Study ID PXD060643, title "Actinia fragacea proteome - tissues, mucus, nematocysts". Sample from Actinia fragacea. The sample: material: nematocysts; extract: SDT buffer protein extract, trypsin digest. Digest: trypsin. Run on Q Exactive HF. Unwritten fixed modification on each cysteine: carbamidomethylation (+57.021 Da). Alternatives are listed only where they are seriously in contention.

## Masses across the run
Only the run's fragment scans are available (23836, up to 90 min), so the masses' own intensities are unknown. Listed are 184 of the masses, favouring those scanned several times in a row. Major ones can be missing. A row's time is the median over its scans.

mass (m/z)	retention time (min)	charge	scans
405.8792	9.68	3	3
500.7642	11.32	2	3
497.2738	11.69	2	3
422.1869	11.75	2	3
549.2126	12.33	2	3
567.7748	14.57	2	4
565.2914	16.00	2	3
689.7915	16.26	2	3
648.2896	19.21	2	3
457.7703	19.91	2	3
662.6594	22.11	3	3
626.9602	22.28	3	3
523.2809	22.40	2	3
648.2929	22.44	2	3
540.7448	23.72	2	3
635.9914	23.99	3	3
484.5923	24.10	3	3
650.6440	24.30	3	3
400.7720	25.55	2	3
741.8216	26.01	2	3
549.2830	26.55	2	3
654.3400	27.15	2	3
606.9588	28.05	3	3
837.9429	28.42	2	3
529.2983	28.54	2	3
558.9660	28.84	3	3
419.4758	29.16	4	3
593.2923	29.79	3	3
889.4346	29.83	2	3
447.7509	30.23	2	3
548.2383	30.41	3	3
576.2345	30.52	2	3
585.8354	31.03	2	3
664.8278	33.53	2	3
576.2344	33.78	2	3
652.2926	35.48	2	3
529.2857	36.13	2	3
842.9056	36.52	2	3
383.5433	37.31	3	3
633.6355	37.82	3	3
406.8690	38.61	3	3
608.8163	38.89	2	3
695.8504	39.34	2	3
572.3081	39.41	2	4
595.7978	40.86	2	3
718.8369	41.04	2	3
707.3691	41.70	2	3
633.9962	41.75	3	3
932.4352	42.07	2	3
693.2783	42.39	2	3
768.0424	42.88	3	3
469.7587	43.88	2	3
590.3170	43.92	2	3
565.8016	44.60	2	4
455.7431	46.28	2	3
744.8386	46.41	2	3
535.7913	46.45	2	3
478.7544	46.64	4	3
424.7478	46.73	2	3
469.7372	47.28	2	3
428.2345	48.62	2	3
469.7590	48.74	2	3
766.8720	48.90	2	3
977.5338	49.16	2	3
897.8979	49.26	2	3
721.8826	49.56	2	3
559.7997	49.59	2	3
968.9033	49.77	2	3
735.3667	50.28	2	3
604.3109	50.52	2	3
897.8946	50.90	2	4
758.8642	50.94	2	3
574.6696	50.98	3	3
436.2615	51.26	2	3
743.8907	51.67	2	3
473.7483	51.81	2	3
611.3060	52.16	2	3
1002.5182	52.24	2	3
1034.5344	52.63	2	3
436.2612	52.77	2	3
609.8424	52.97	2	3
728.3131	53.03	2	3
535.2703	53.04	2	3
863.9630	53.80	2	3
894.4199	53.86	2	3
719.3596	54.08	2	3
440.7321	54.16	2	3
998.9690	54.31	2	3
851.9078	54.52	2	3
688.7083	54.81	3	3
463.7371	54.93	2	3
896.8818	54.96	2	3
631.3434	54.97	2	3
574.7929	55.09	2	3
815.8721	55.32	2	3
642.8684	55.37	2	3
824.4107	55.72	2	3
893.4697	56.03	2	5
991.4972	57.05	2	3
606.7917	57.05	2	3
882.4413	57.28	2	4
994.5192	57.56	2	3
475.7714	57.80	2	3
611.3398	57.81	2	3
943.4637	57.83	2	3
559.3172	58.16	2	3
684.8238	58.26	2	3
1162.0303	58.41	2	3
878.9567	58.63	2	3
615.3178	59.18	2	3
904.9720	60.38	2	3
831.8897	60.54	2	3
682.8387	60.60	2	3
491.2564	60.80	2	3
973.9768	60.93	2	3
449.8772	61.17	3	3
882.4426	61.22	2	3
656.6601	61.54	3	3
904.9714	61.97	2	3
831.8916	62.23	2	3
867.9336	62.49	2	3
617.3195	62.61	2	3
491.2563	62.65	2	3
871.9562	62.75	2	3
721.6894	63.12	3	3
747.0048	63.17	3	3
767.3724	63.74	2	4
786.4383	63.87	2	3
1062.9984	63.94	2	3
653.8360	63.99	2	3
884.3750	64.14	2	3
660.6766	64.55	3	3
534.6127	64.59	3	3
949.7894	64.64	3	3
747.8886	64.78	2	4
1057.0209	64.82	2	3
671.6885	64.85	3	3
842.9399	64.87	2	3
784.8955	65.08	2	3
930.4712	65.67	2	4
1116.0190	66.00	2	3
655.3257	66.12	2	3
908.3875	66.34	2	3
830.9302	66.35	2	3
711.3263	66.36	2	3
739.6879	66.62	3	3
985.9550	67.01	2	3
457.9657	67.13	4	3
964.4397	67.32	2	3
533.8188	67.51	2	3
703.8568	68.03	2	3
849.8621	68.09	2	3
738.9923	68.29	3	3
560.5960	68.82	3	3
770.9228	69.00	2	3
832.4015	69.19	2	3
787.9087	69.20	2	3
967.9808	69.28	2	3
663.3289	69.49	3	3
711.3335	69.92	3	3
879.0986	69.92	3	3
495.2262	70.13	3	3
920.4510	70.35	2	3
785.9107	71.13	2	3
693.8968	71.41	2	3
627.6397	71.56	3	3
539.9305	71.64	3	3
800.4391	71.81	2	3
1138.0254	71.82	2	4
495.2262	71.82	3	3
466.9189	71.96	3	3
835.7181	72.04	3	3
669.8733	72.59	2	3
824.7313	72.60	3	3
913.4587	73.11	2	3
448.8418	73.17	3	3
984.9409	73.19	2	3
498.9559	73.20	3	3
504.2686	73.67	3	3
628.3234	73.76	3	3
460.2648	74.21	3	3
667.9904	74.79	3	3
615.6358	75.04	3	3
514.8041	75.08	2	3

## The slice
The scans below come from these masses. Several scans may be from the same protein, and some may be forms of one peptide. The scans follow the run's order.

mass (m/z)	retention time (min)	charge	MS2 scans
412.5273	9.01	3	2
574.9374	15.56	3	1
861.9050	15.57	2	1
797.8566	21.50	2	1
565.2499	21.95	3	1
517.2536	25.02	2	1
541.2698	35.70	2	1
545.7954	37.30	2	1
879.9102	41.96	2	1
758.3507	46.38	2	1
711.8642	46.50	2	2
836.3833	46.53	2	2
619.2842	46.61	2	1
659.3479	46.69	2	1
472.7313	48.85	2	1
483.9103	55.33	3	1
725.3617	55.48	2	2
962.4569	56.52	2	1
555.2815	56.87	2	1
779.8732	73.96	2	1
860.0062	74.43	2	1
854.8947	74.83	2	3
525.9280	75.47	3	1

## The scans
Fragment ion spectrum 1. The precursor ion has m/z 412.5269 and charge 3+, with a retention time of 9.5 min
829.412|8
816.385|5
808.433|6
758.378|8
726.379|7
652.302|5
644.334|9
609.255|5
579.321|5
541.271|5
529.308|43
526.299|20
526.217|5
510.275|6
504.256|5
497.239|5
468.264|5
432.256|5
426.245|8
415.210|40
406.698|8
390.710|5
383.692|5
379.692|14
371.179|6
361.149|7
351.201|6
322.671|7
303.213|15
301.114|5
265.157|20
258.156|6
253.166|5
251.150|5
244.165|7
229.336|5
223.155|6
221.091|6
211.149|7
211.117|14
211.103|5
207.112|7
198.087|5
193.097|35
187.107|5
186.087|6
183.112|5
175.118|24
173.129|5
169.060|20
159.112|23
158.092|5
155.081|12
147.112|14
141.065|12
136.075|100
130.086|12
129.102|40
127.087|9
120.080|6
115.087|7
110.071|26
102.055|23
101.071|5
Ion assignments: 102.055 [a1] | 136.075 [immonium Y] | 158.092 [y1-NH3] | 169.060 [b2-H2O] | 175.118 [y1] | 186.087 [internal AN] | 193.097 [internal GY-CO] | 221.091 [internal GY] | 265.157 [y4++] | 301.114 [internal AND] | 303.213 [y2] | 322.671 [y5++] | 371.179 [y6-NH3++] | 379.692 [y6++] | 406.698 [y7-NH3++] | 415.210 [y7++] | 432.256 [y3] | 529.308 [y4] | 644.334 [y5] | 758.378 [y6] | 829.412 [y7]
Leading candidate: EGGYANDPEKR
Probability: 99%
Other contenders: none in contention

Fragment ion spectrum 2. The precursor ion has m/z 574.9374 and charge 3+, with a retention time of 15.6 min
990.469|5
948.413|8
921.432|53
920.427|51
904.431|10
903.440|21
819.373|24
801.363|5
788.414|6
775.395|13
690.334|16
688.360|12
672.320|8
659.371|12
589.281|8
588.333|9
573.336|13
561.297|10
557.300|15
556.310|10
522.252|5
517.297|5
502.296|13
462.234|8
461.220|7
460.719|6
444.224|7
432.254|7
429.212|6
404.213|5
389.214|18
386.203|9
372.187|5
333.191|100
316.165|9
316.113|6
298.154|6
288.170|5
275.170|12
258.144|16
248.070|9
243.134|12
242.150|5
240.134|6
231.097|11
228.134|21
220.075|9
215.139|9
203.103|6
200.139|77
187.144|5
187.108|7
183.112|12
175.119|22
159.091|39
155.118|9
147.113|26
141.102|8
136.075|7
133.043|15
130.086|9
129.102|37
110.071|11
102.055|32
Ion assignments: 102.055 [immonium E] | 129.102 [y1-H2O] | 130.086 [y1-NH3] | 147.113 [y1] | 240.134 [b2-H2O] | 258.144 [b2] | 275.170 [y2] | 372.187 [y3-NH3] | 389.214 [y3] | 502.296 [y4] | 556.310 [y5-NH3] | 573.336 [y5] | 589.281 [b5] | 672.320 [b6-H2O] | 688.360 [y6] | 690.334 [b6] | 775.395 [y7] | 801.363 [b7-H2O] | 819.373 [b7] | 904.431 [y8] | 948.413 [b8]
Leading candidate: KETTETEESDALNQK
Probability: 99%
Other contenders: none in contention
Further peaks fit a co-eluting peptide: CSDEAALEQK, charge 2, m/z 575.76; its peaks: 248.070 [b2] | 404.213 [y3] | 517.297 [y4] | 588.333 [y5] | 659.371 [y6] | 788.414 [y7] | 903.440 [y8] | 990.469 [y9]

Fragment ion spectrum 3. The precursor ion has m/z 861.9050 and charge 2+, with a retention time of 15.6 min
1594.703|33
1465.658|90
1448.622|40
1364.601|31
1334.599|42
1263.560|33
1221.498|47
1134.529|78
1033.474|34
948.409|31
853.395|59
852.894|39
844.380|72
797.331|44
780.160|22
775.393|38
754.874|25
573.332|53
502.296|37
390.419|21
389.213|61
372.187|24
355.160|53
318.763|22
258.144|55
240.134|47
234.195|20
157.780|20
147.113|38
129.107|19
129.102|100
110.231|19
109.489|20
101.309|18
The same neutral mass as scan 2, at another charge and at about the same time. Recurring here: scan 2's b2, b8, y1, y3, y4, y5 and y7.
Ion assignments: 129.102 [y1-H2O] | 147.113 [y1] | 240.134 [b2-H2O] | 258.144 [b2] | 372.187 [y3-NH3] | 389.213 [y3] | 502.296 [y4] | 573.332 [y5] | 775.393 [y7] | 852.894 [p-H2O++] | 853.395 [p-NH3++] | 948.409 [b8] | 1033.474 [y9] | 1134.529 [y10] | 1221.498 [b11] | 1263.560 [y11] | 1334.599 [b12] | 1364.601 [y12] | 1448.622 [b13] | 1465.658 [y13] | 1594.703 [y14]
Leading candidate: KETTETEESDALNQK
Probability: 99%
Other contenders: none in contention

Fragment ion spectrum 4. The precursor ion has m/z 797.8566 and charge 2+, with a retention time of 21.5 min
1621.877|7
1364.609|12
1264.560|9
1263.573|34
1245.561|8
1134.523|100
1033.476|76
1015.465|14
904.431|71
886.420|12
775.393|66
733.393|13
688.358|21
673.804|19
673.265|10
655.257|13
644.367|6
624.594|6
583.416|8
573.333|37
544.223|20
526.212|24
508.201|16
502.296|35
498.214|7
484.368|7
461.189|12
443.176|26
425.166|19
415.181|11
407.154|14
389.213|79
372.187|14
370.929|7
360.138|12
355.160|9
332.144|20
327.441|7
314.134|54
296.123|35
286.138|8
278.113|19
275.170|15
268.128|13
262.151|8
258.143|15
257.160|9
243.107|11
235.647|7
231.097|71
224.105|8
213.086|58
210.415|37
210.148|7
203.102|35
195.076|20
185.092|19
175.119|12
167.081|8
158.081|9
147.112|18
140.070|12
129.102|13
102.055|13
Relative to scan 2, the neutral mass is about 128.09 Da lighter. The peaks in common include that scan's y1, y2, y3, y4, y5, y6, y7 and y8. Moved by the same mass: that scan's b5 to 461.189 (b4 here).
Ion assignments: 102.055 [a1] | 129.102 [y1-H2O] | 147.112 [y1] | 203.102 [a2] | 213.086 [b2-H2O] | 231.097 [b2] | 243.107 [internal NQ] | 257.160 [y2-H2O] | 258.143 [y2-NH3] | 275.170 [y2] | 314.134 [b3-H2O] | 332.144 [b3] | 360.138 [internal ETE] | 372.187 [y3-NH3] | 389.213 [y3] | 443.176 [b4-H2O] | 461.189 [b4] | 502.296 [y4] | 544.223 [b5-H2O] | 573.333 [y5] | 673.265 [b6-H2O] | 673.804 [y12-H2O++] | 688.358 [y6] | 775.393 [y7] | 886.420 [y8-H2O] | 904.431 [y8] | 1015.465 [y9-H2O] | 1033.476 [y9] | 1134.523 [y10] | 1245.561 [y11-H2O] | 1263.573 [y11] | 1364.609 [y12]
Leading candidate: ETTETEESDALNQK
Probability: 99%
Other contenders: none in contention

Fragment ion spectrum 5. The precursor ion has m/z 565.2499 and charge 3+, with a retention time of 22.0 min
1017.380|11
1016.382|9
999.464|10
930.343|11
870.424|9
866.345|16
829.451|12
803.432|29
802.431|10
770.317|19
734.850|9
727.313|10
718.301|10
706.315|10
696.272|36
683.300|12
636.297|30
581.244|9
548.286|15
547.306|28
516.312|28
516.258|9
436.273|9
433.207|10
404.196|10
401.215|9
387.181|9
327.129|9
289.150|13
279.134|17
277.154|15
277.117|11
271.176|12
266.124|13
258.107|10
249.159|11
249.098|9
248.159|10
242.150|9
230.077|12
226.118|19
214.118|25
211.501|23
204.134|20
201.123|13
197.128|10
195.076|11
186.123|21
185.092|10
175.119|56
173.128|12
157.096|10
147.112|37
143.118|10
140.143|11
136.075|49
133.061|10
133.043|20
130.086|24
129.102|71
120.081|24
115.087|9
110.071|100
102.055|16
Ion assignments: 102.055 [immonium E] | 110.071 [immonium H] | 129.102 [y1-H2O] | 130.086 [y1-NH3] | 136.075 [immonium Y] | 147.112 [y1] | 249.098 [b2-NH3] | 266.124 [b2] | 327.129 [internal PDN] | 387.181 [y6++] | 581.244 [b4] | 636.297 [y5] | 696.272 [b5]
Leading candidate: HQEWDPQHPDNYK
Probability: 99%
Other contenders: none in contention

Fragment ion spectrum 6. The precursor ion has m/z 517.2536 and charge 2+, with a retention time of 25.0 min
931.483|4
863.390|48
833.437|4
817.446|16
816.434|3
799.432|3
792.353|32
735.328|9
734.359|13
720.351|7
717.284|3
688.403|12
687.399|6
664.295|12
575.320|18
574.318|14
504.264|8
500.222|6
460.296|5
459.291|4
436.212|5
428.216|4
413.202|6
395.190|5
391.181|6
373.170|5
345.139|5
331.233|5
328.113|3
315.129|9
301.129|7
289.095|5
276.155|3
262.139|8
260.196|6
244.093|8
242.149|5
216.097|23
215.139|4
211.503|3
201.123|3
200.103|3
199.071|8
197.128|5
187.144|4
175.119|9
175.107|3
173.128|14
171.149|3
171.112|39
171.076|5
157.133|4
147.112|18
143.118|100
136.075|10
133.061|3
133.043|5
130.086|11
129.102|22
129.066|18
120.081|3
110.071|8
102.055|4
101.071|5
Ion assignments: 101.071 [internal AG-CO] | 102.055 [immonium E] | 129.066 [internal AG] | 129.102 [y1-H2O] | 130.086 [y1-NH3] | 133.043 [immonium C(cam)] | 143.118 [a2] | 147.112 [y1] | 171.112 [b2] | 200.103 [internal AGA] | 242.149 [b3] | 262.139 [y2] | 289.095 [internal GAC] | 373.170 [y3-H2O] | 391.181 [y3] | 504.264 [y4] | 664.295 [y5] | 735.328 [y6] | 792.353 [y7] | 863.390 [y8]
Leading candidate: GIAGACLEDK
Probability: 99%
Other contenders: none in contention

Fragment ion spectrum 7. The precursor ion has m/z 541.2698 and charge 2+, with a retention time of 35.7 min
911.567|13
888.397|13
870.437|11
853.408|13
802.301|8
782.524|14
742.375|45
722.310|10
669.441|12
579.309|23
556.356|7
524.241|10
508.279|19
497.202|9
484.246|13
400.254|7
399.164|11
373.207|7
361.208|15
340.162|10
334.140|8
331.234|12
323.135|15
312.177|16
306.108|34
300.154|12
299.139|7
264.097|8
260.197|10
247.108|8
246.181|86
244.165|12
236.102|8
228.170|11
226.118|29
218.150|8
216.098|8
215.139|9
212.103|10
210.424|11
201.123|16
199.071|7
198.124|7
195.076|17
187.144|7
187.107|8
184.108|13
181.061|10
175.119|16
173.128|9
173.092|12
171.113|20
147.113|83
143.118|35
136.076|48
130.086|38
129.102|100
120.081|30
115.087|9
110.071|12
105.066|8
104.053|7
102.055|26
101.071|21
Ion assignments: 101.071 [immonium Q] | 120.081 [immonium F] | 129.102 [y1-H2O] | 130.086 [y1-NH3] | 136.076 [immonium Y] | 147.113 [y1] | 184.108 [a2] | 195.076 [b2-NH3] | 198.124 [internal PQ-CO] | 212.103 [b2] | 226.118 [internal PQ] | 228.170 [y2-H2O] | 246.181 [y2] | 323.135 [b3-NH3] | 334.140 [internal AFD] | 340.162 [b3] | 361.208 [y3] | 484.246 [y8++] | 497.202 [internal YAFD] | 508.279 [y4] | 579.309 [y5] | 722.310 [internal PQYAFD] | 742.375 [y6] | 853.408 [y7-NH3] | 870.437 [y7]
Leading candidate: NPQYAFDVK
Probability: 99%
Other contenders: none in contention

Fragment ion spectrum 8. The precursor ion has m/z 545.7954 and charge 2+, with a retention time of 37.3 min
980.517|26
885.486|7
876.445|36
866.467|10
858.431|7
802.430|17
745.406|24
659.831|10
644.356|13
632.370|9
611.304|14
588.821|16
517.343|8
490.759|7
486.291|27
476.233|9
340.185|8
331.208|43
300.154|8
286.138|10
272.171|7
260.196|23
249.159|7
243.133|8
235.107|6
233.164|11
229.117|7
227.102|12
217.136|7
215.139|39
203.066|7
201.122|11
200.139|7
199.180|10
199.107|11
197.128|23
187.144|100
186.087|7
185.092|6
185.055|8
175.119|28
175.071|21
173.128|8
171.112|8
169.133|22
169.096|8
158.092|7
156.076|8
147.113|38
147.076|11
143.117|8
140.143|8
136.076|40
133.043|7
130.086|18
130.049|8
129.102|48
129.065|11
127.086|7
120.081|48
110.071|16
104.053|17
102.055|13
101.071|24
Ion assignments: 102.055 [immonium E] | 104.053 [immonium M] | 129.102 [y1-H2O] | 130.086 [y1-NH3] | 147.113 [y1] | 187.144 [a2] | 197.128 [b2-H2O] | 215.139 [b2] | 260.196 [y2] | 340.185 [internal PEL] | 486.291 [y4] | 644.356 [y6] | 745.406 [y7] | 858.431 [y8-H2O] | 876.445 [y8]
Leading candidate: TIMTSAPELK
Probability: 99%
Other contenders: none in contention

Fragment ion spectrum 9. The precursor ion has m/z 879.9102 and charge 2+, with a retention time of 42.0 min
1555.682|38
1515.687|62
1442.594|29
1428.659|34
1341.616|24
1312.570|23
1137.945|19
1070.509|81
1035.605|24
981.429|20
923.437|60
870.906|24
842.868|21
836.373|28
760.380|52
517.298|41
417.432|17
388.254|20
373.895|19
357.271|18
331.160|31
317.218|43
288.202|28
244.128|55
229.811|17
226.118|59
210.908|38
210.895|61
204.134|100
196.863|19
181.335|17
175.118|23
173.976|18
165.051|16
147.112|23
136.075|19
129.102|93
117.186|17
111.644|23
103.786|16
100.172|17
Ion assignments: 129.102 [y1-H2O] | 136.075 [immonium Y] | 147.112 [y1] | 204.134 [y2] | 226.118 [b2-H2O] | 244.128 [b2] | 317.218 [y3] | 331.160 [b3] | 388.254 [y4] | 517.298 [y5] | 760.380 [y8] | 836.373 [b8] | 870.906 [p-H2O++] | 923.437 [y9] | 981.429 [b9-H2O] | 1070.509 [y10] | 1341.616 [y13] | 1428.659 [y14] | 1442.594 [b14] | 1515.687 [y15] | 1555.682 [b15]
Leading candidate: DKSSGDVFYAGDEAIGK
Probability: 99%
Other contenders: none in contention

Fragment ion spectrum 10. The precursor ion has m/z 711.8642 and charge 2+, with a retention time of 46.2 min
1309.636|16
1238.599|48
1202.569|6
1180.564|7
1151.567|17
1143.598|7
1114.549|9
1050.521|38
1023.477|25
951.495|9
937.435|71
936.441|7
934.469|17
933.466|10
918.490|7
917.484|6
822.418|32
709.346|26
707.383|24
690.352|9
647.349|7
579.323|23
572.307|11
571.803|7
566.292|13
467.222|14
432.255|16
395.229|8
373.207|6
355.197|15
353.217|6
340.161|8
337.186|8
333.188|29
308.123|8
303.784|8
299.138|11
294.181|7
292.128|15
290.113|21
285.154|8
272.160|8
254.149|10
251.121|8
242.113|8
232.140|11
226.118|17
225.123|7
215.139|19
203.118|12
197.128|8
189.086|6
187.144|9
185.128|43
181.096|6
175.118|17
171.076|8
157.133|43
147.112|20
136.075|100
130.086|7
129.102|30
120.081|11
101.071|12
Ion assignments: 101.071 [immonium Q] | 120.081 [immonium F] | 157.133 [a2] | 171.076 [internal ST-H2O] | 175.118 [y1] | 185.128 [b2] | 187.144 [internal TL-CO] | 189.086 [internal ST] | 197.128 [internal TL-H2O] | 215.139 [internal TL] | 232.140 [y2] | 254.149 [b3-H2O] | 272.160 [b3] | 333.188 [y3] | 355.197 [b4-H2O] | 373.207 [b4] | 432.255 [y4] | 579.323 [y5] | 690.352 [y6-NH3] | 707.383 [y6] | 937.435 [y8] | 1050.521 [y9] | 1151.567 [y10] | 1238.599 [y11] | 1309.636 [y12]
Leading candidate: IASTLDDQFVTGR
Probability: 99%
Other contenders: none in contention

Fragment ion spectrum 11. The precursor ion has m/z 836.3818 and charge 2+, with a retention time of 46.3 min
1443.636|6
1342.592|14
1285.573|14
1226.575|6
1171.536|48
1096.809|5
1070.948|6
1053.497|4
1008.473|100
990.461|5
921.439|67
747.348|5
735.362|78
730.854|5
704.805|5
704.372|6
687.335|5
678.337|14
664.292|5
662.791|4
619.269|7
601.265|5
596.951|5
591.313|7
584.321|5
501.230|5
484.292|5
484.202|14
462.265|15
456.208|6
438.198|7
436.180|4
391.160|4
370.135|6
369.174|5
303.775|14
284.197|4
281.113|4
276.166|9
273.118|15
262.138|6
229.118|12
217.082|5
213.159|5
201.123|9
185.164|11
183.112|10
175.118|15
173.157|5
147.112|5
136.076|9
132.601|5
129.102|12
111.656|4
Ion assignments: 136.076 [immonium Y] | 175.118 [y1] | 201.123 [a2] | 217.082 [internal DT] | 229.118 [b2] | 273.118 [internal TGN] | 276.166 [y2] | 369.174 [b4-H2O] | 436.180 [internal TGNY] | 462.265 [y4] | 484.202 [b5-NH3] | 501.230 [b5] | 591.313 [y5] | 664.292 [b6] | 678.337 [y6] | 735.362 [y7] | 921.439 [y8] | 990.461 [y9-H2O] | 1008.473 [y9] | 1171.536 [y10] | 1285.573 [y11] | 1342.592 [y12] | 1443.636 [y13]
Leading candidate: LDTGNYSWGSESVTR
Probability: 99%
Other contenders: none in contention

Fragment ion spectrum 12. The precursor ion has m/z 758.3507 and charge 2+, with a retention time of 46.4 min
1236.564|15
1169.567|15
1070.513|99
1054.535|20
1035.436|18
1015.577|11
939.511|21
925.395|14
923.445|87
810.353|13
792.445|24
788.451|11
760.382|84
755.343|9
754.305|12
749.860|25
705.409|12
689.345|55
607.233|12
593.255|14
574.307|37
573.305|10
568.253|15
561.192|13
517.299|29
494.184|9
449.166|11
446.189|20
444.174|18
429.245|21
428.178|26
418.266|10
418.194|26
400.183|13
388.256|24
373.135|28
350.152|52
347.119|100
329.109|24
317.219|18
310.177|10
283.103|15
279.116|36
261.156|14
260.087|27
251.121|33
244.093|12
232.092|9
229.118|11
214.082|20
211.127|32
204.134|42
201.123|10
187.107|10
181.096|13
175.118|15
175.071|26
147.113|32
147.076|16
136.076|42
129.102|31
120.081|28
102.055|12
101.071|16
Relative to scan 9, the neutral mass is about 243.12 Da lighter. The peaks in common include scan 9's y1, y2, y3, y4, y5, y8, y9 and y10. Shifted by that mass: scan 9's b8 to 593.255 (b6 here).
Ion assignments: 102.055 [immonium E] | 120.081 [immonium F] | 129.102 [y1-H2O] | 136.076 [immonium Y] | 147.076 [a2] | 147.113 [y1] | 175.071 [b2] | 187.107 [y2-NH3] | 204.134 [y2] | 214.082 [b3-H2O] | 232.092 [b3] | 244.093 [internal AGD] | 260.087 [internal SGD] | 317.219 [y3] | 329.109 [b4-H2O] | 347.119 [b4] | 373.135 [internal AGDE] | 388.256 [y4] | 418.194 [a5] | 428.178 [b5-H2O] | 446.189 [b5] | 517.299 [y5] | 593.255 [b6] | 689.345 [y7] | 760.382 [y8] | 923.445 [y9] | 1070.513 [y10]
Leading candidate: SSGDVFYAGDEAIGK
Probability: 99%
Other contenders: none in contention
Further peaks fit a co-eluting peptide: QGNYDFSSTVGTIK, charge 2, m/z 758.87; its peaks: 418.266 [y4] | 705.409 [y7] | 792.445 [y8] | 939.511 [y9] | 1054.535 [y10]

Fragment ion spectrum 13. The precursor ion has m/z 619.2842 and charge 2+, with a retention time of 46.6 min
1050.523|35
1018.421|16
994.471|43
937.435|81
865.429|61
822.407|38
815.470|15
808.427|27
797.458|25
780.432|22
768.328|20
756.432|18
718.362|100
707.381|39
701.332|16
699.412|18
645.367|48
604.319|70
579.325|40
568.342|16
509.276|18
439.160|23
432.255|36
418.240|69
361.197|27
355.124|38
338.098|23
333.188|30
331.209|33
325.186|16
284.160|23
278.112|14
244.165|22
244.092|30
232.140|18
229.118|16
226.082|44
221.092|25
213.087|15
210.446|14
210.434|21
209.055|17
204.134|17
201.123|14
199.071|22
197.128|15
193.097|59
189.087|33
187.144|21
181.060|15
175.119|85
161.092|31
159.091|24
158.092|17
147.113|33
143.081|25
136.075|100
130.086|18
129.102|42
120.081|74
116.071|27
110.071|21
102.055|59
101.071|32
Ion assignments: 102.055 [a1] | 120.081 [immonium F] | 158.092 [y1-NH3] | 159.091 [immonium W] | 175.119 [y1] | 226.082 [b2-H2O] | 244.092 [b2] | 331.209 [y3] | 355.124 [b3-H2O] | 418.240 [y4] | 604.319 [y5] | 701.332 [y6-NH3] | 718.362 [y6] | 865.429 [y7] | 994.471 [y8]
Leading candidate: ENEFNWSGVR
Probability: 99%
Other contenders: none in contention

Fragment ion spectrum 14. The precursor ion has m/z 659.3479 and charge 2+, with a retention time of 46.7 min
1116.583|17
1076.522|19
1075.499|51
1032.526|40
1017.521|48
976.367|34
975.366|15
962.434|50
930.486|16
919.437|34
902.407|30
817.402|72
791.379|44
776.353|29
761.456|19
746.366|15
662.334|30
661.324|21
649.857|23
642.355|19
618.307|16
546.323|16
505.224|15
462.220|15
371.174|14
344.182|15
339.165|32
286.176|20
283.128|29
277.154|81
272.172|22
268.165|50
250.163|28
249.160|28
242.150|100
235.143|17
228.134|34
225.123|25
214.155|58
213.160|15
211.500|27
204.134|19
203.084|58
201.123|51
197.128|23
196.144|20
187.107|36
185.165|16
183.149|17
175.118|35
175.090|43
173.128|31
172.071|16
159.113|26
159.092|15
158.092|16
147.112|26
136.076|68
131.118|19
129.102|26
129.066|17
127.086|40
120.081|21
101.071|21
Ion assignments: no assignments
Leading candidate: none found

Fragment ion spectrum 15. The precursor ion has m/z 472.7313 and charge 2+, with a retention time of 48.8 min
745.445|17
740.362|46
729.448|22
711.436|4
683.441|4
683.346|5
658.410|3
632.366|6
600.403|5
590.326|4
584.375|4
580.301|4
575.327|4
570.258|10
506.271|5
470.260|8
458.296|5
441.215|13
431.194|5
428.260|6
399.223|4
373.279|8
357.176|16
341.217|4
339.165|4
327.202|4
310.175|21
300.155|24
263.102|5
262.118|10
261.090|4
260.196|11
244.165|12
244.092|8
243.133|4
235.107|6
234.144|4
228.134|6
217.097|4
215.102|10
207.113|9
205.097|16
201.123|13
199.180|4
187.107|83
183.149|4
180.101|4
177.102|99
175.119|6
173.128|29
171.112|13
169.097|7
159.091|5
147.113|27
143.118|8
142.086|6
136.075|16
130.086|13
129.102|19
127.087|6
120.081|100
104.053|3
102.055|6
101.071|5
Ion assignments: 102.055 [immonium E] | 104.053 [immonium M] | 120.081 [immonium F] | 129.102 [y1-H2O] | 130.086 [y1-NH3] | 136.075 [immonium Y] | 143.118 [internal GL-CO] | 147.113 [y1] | 171.112 [internal GL] | 177.102 [a2] | 205.097 [b2] | 243.133 [internal LE] | 261.090 [internal EM] | 262.118 [b3] | 300.155 [internal GLE] | 310.175 [y2] | 431.194 [internal GLEM] | 441.215 [y3] | 570.258 [y4] | 683.346 [y5] | 740.362 [y6]
Leading candidate: GFGLEMYK
Probability: 99%
Other contenders: none in contention

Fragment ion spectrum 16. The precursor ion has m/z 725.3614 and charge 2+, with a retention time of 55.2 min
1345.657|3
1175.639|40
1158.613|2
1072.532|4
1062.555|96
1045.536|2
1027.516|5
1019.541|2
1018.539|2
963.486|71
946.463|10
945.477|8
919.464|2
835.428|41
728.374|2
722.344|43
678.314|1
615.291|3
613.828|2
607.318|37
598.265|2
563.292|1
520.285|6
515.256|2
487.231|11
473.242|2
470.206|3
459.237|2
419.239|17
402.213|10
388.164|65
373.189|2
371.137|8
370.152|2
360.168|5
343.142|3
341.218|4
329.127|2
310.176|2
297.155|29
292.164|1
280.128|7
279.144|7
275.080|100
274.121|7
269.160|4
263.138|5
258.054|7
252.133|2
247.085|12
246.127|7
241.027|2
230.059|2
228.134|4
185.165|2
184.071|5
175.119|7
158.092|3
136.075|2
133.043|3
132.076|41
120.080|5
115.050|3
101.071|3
Ion assignments: 101.071 [immonium Q] | 120.080 [immonium F] | 133.043 [immonium C(cam)] | 158.092 [y1-NH3] | 175.119 [y1] | 228.134 [internal VQ] | 246.127 [internal CI-CO] | 247.085 [a2] | 258.054 [b2-NH3] | 274.121 [internal CI] | 275.080 [b2] | 341.218 [internal IVQ] | 360.168 [a3] | 370.152 [b3-H2O] | 371.137 [b3-NH3] | 373.189 [internal CIV] | 388.164 [b3] | 402.213 [y3-NH3] | 419.239 [y3] | 459.237 [a4] | 470.206 [b4-NH3] | 473.242 [y8-H2O++] | 487.231 [b4] | 520.285 [y4] | 598.265 [b5-NH3] | 607.318 [y5] | 615.291 [b5] | 722.344 [y6] | 728.374 [b6] | 835.428 [y7] | 945.477 [y8-H2O] | 946.463 [y8-NH3] | 963.486 [y8] | 1045.536 [y9-NH3] | 1062.555 [y9] | 1158.613 [y10-NH3] | 1175.639 [y10]
Leading candidate: NCIVQIDSTPFR
Probability: 99%
Other contenders: none in contention

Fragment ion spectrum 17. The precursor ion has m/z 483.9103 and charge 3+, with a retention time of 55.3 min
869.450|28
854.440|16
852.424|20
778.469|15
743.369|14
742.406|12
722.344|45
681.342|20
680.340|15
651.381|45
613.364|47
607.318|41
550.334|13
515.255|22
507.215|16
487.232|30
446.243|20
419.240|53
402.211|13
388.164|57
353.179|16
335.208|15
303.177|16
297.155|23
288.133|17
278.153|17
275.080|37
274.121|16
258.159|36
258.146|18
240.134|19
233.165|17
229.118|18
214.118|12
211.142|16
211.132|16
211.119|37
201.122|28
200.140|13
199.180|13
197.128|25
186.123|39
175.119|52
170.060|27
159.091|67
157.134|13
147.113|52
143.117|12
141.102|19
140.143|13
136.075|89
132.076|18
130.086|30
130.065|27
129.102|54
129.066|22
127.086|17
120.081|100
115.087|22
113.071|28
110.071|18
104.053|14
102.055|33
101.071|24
The same neutral mass as scan 16, in a different charge state and at about the same time. The peaks in common include that scan's b2, b3, b4, y1, y3, y5 and y6.
Ion assignments: 101.071 [immonium Q] | 120.081 [immonium F] | 175.119 [y1] | 275.080 [b2] | 388.164 [b3] | 402.211 [y3-NH3] | 419.240 [y3] | 487.232 [b4] | 607.318 [y5] | 722.344 [y6]
Leading candidate: NCIVQIDSTPFR
Probability: 99%
Other contenders: none in contention

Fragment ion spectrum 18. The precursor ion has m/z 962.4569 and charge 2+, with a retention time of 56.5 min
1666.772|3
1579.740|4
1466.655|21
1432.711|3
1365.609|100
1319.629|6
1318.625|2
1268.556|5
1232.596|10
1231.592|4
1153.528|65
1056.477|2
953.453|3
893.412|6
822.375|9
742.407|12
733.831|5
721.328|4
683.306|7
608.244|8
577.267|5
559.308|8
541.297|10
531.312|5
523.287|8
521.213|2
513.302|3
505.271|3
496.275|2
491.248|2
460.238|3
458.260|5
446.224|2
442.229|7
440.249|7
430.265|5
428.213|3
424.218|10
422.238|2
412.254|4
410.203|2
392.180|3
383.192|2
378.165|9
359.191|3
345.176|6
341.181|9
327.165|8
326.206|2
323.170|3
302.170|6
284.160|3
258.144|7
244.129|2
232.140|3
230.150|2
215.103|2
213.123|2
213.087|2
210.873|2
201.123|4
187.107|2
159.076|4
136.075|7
Ion assignments: 136.075 [immonium Y] | 159.076 [b2] | 187.107 [internal VS] | 201.123 [internal SL] | 213.087 [internal PD] | 230.150 [a3] | 232.140 [y2] | 244.129 [internal GVS] | 258.144 [b3] | 284.160 [internal SLT-H2O] | 302.170 [internal SLT] | 327.165 [b4-H2O] | 345.176 [b4] | 430.265 [a5] | 440.249 [b5-H2O] | 458.260 [b5] | 521.213 [y4] | 531.312 [a6] | 541.297 [b6-H2O] | 559.308 [b6] | 577.267 [y10++] | 608.244 [y5] | 683.306 [y12++] | 721.328 [y6] | 733.831 [y13++] | 822.375 [y7] | 893.412 [y8] | 953.453 [p-H2O++] | 1056.477 [y9] | 1153.528 [y10] | 1268.556 [y11] | 1365.609 [y12] | 1466.655 [y13] | 1579.740 [y14] | 1666.772 [y15]
Leading candidate: TGVSLTPDPYATISCEGR
Probability: 99%
Other contenders: none in contention
Further peaks fit a co-eluting peptide: VDYILSPYNDPGSGPVTK, charge 2, m/z 961.48; its peaks: 215.103 [b2] | 378.165 [b3] | 491.248 [b4] | 742.407 [y8] | 1231.592 [y12] | 1318.625 [y13]

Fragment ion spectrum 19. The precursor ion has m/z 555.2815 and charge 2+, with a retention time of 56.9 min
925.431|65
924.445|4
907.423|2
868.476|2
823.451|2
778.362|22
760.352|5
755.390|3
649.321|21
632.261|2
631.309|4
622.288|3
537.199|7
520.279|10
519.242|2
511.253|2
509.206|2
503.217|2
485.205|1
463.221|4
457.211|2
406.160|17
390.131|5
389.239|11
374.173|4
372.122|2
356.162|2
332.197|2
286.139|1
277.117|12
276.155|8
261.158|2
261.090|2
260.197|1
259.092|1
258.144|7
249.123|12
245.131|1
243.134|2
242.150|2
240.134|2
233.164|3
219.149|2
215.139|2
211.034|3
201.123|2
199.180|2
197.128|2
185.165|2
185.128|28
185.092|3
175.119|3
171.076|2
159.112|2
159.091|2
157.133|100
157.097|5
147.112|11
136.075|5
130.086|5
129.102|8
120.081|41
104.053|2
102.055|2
Ion assignments: 102.055 [immonium E] | 104.053 [immonium M] | 120.081 [immonium F] | 129.102 [y1-H2O] | 130.086 [y1-NH3] | 147.112 [y1] | 157.133 [a2] | 185.128 [b2] | 215.139 [internal LE-CO] | 233.164 [internal IF-CO] | 243.134 [internal LE] | 245.131 [internal ML] | 249.123 [internal FE-CO] | 258.144 [y2-H2O] | 259.092 [internal EE] | 261.090 [internal EM] | 261.158 [internal IF] | 276.155 [y2] | 277.117 [internal FE] | 332.197 [b3] | 356.162 [internal EML-H2O] | 372.122 [internal EEM-H2O] | 374.173 [internal EML] | 389.239 [y3] | 390.131 [internal EEM] | 406.160 [internal FEE] | 463.221 [y7++] | 503.217 [internal EEML] | 511.253 [y8-NH3++] | 519.242 [internal IFEE] | 520.279 [y4] | 537.199 [internal FEEM] | 631.309 [y5-H2O] | 649.321 [y5] | 760.352 [y6-H2O] | 778.362 [y6] | 907.423 [y7-H2O] | 925.431 [y7]
Leading candidate: AIFEEMLEK
Probability: 99%
Other contenders: none in contention

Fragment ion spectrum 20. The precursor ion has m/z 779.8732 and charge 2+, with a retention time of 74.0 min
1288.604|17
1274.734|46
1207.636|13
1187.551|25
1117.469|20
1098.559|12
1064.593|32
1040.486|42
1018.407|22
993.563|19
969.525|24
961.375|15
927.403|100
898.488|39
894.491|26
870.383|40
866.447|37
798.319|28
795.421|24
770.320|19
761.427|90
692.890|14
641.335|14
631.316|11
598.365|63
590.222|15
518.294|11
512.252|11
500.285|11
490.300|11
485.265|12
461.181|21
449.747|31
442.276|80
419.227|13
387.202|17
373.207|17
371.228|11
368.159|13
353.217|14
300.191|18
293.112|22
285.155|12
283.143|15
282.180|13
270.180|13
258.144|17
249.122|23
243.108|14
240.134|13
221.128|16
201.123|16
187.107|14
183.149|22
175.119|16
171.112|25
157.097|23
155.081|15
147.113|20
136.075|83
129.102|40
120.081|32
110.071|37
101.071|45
Ion assignments: 101.071 [immonium Q] | 110.071 [immonium H] | 136.075 [immonium Y] | 175.119 [y1] | 442.276 [y4] | 449.747 [y8++] | 461.181 [b3] | 485.265 [y9++] | 590.222 [b4] | 598.365 [y6] | 631.316 [y11++] | 761.427 [y7] | 770.320 [a6] | 798.319 [b6] | 898.488 [y8] | 961.375 [b7] | 969.525 [y9] | 1018.407 [b8] | 1098.559 [y10] | 1117.469 [b9]
Leading candidate: [Gln->pyro-Glu]-QWYEAHYGVPLGR
Probability: 99%
Other contenders: none in contention
Further peaks fit a co-eluting peptide: IGVTFIGPCTYAMK, charge 2, m/z 779.39; its peaks: 147.113 [y1] | 171.112 [b2] | 270.180 [b3] | 371.228 [b4] | 512.252 [y4] | 518.294 [b5] | 870.383 [y7] | 927.403 [y8] | 1040.486 [y9] | 1187.551 [y10] | 1288.604 [y11]

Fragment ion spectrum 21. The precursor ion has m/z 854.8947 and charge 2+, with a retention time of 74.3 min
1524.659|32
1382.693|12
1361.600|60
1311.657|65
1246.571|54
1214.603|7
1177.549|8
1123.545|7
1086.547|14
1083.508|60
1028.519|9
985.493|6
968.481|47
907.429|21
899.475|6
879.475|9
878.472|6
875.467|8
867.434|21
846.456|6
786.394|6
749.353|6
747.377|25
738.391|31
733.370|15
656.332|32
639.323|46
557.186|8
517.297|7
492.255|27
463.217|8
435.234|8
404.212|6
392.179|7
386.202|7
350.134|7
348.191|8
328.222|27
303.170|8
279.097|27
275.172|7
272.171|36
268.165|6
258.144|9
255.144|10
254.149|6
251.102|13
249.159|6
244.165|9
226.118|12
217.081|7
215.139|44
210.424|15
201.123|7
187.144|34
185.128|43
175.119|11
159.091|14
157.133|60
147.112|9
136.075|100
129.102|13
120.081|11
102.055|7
Ion assignments: 102.055 [immonium E] | 120.081 [immonium F] | 136.075 [immonium Y] | 157.133 [a2] | 175.119 [y1] | 185.128 [b2] | 217.081 [internal DT] | 251.102 [internal YD-CO] | 255.144 [y2-NH3] | 272.171 [y2] | 279.097 [internal YD] | 348.191 [b3] | 392.179 [internal LYD] | 435.234 [y3] | 463.217 [b4] | 492.255 [y4] | 557.186 [internal YDYD] | 639.323 [y5] | 738.391 [y6] | 867.434 [y7] | 968.481 [y8] | 1083.508 [y9] | 1246.571 [y10] | 1361.600 [y11] | 1524.659 [y12]
Leading candidate: ALYDYDTEVFGYPR
Probability: 99%
Other contenders: none in contention
Further peaks fit a co-eluting peptide: TILAPQTNFYETLAK, charge 2, m/z 855.46; its peaks: 147.112 [y1] | 215.139 [b2] | 328.222 [b3] | 985.493 [y8] | 1086.547 [y9] | 1214.603 [y10] | 1311.657 [y11] | 1382.693 [y12]

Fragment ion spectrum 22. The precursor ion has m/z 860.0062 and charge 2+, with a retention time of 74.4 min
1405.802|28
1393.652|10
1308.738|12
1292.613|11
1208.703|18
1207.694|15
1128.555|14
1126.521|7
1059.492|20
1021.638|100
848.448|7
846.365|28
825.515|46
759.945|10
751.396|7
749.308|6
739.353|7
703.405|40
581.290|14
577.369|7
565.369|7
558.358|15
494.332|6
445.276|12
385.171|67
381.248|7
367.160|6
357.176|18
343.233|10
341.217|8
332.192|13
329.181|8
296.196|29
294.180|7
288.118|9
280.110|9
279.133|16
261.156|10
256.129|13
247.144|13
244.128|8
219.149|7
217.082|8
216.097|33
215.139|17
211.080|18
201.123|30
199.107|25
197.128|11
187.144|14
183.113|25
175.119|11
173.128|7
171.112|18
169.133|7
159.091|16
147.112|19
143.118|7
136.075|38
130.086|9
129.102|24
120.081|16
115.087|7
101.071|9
Ion assignments: 129.102 [y1-H2O] | 130.086 [y1-NH3] | 147.112 [y1] | 173.128 [a2] | 183.113 [b2-H2O] | 201.123 [b2] | 244.128 [y2-NH3] | 256.129 [internal PTG] | 261.156 [y2] | 288.118 [internal TGE] | 294.180 [internal PVP] | 296.196 [b3-H2O] | 332.192 [y3] | 381.248 [internal PAVL] | 385.171 [internal PTGE] | 445.276 [y4] | 494.332 [internal PAVLL] | 558.358 [y5] | 565.369 [internal PAVLLA] | 577.369 [internal PVPAVL] | 581.290 [internal PTGEPV] | 703.405 [y14++] | 759.945 [y15++] | 825.515 [y8] | 1021.638 [y10] | 1207.694 [y12] | 1208.703 [y12 M+1] | 1308.738 [y13] | 1405.802 [y14]
Leading candidate: VTLPTGEPVPAVLLANK
Probability: 99%
Other contenders: none in contention

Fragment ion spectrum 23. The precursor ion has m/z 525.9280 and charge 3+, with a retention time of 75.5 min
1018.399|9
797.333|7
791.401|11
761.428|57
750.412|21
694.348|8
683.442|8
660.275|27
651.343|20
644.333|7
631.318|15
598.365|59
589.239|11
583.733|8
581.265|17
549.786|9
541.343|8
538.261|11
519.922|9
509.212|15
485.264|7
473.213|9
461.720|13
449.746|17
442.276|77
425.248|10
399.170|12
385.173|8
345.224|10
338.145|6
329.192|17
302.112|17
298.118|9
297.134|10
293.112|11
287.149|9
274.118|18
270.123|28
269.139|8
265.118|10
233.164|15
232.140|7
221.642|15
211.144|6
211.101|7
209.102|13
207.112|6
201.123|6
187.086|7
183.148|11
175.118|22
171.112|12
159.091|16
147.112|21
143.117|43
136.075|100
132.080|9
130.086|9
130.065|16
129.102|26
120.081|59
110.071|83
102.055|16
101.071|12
Relative to scan 20, this peptide measures about 17.03 Da heavier. Shared peaks include scan 20's y1, y4, y6, y7, y8++, y9++ and y11++.
Ion assignments: 101.071 [a1] | 102.055 [immonium E] | 110.071 [immonium H] | 136.075 [immonium Y] | 143.117 [internal LG-CO] | 159.091 [immonium W] | 171.112 [internal LG] | 175.118 [y1] | 183.148 [internal PL-CO] | 209.102 [internal AH] | 211.144 [internal PL] | 221.642 [y4++] | 232.140 [y2] | 265.118 [internal YE-CO] | 287.149 [a2] | 293.112 [internal YE] | 297.134 [b2-H2O] | 298.118 [b2-NH3] | 338.145 [internal EAH] | 345.224 [y3] | 399.170 [b6-H2O++] | 425.248 [y4-NH3] | 442.276 [y4] | 449.746 [y8++] | 485.264 [y9++] | 509.212 [b8-H2O++] | 519.922 [p-H2O+++] | 541.343 [y5] | 549.786 [y10++] | 589.239 [b4-H2O] | 598.365 [y6] | 631.318 [y11++] | 660.275 [b5-H2O] | 761.428 [y7] | 797.333 [b6-H2O] | 1018.399 [b8-NH3]
Leading candidate: QWYEAHYGVPLGR
Probability: 99%
Other contenders: none in contention

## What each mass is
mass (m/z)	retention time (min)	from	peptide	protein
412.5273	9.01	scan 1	EGGYANDPEKR	Calpain-5-like (A0A6P8IIL7)
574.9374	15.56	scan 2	KETTETEESDALNQK	40S ribosomal protein S8 (A0A6P8IUU3)
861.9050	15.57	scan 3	KETTETEESDALNQK	40S ribosomal protein S8 (A0A6P8IUU3)
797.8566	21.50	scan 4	ETTETEESDALNQK	40S ribosomal protein S8 (A0A6P8IUU3)
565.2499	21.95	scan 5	HQEWDPQHPDNYK	Calpain-5-like (A0A6P8IIL7)
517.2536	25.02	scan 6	GIAGACLEDK	phosphoenolpyruvate mutase (A0A6P8HIR7)
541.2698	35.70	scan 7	NPQYAFDVK	Calpain-5-like (A0A6P8IIL7)
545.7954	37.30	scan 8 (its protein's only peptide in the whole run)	TIMTSAPELK	HEAT repeat-containing protein 5B-like (A0A6P8J0N0) (rests on one peptide)
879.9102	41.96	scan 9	DKSSGDVFYAGDEAIGK	Actin-like (A0A6P8IPH7)
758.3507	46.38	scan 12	SSGDVFYAGDEAIGK	Actin-like (A0A6P8IPH7)
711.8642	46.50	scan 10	IASTLDDQFVTGR	40S ribosomal protein S8 (A0A6P8IUU3)
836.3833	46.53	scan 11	LDTGNYSWGSESVTR	40S ribosomal protein S8 (A0A6P8IUU3)
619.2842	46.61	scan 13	ENEFNWSGVR	Uncharacterized protein LOC116297769 isoform X2 (A0A6P8I293)
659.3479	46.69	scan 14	not assigned	-
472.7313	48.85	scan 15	GFGLEMYK	Uncharacterized protein LOC116291145 (A0A6P8HNC1)
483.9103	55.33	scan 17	NCIVQIDSTPFR	40S ribosomal protein S8 (A0A6P8IUU3)
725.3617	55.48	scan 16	NCIVQIDSTPFR	40S ribosomal protein S8 (A0A6P8IUU3)
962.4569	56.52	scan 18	TGVSLTPDPYATISCEGR	Calpain-5-like (A0A6P8IIL7)
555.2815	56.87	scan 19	AIFEEMLEK	Uncharacterized protein LOC116291145 (A0A6P8HNC1)
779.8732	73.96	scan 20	[Gln->pyro-Glu]-QWYEAHYGVPLGR	40S ribosomal protein S8 (A0A6P8IUU3)
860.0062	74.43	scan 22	VTLPTGEPVPAVLLANK	Ras-related protein Rab (A0A6P8HJR0)
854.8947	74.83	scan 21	ALYDYDTEVFGYPR	Uncharacterized protein LOC116291145 (A0A6P8HNC1)
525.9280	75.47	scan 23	QWYEAHYGVPLGR	40S ribosomal protein S8 (A0A6P8IUU3)

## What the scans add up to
- Scans 1, 5, 7 and 18: 4 peptides of Calpain-5-like (LOC116301588, A0A6P8IIL7, Actinia tenebrosa). These scans cover residues 108-120, 203-213, 385-393 and 533-550 of its 644 residues.
- Scans 2, 3, 4, 10, 11, 16, 17, 20 and 23: 6 peptides of 40S ribosomal protein S8 (LOC116305119, A0A6P8IUU3, Actinia tenebrosa). These scans cover residues 60-74, 99-123, 129-143 and 161-173 of its 211 residues.
- Scans 9 and 12: 2 peptides of Actin-like (LOC116303049, A0A6P8IPH7, Actinia tenebrosa). These scans cover residues 34-50 of its 350 residues.
- Scans 15, 19 and 21: 3 peptides of Uncharacterized protein LOC116291145 (LOC116291145, A0A6P8HNC1, Actinia tenebrosa). These scans cover residues 85-92, 163-176 and 236-244 of its 303 residues.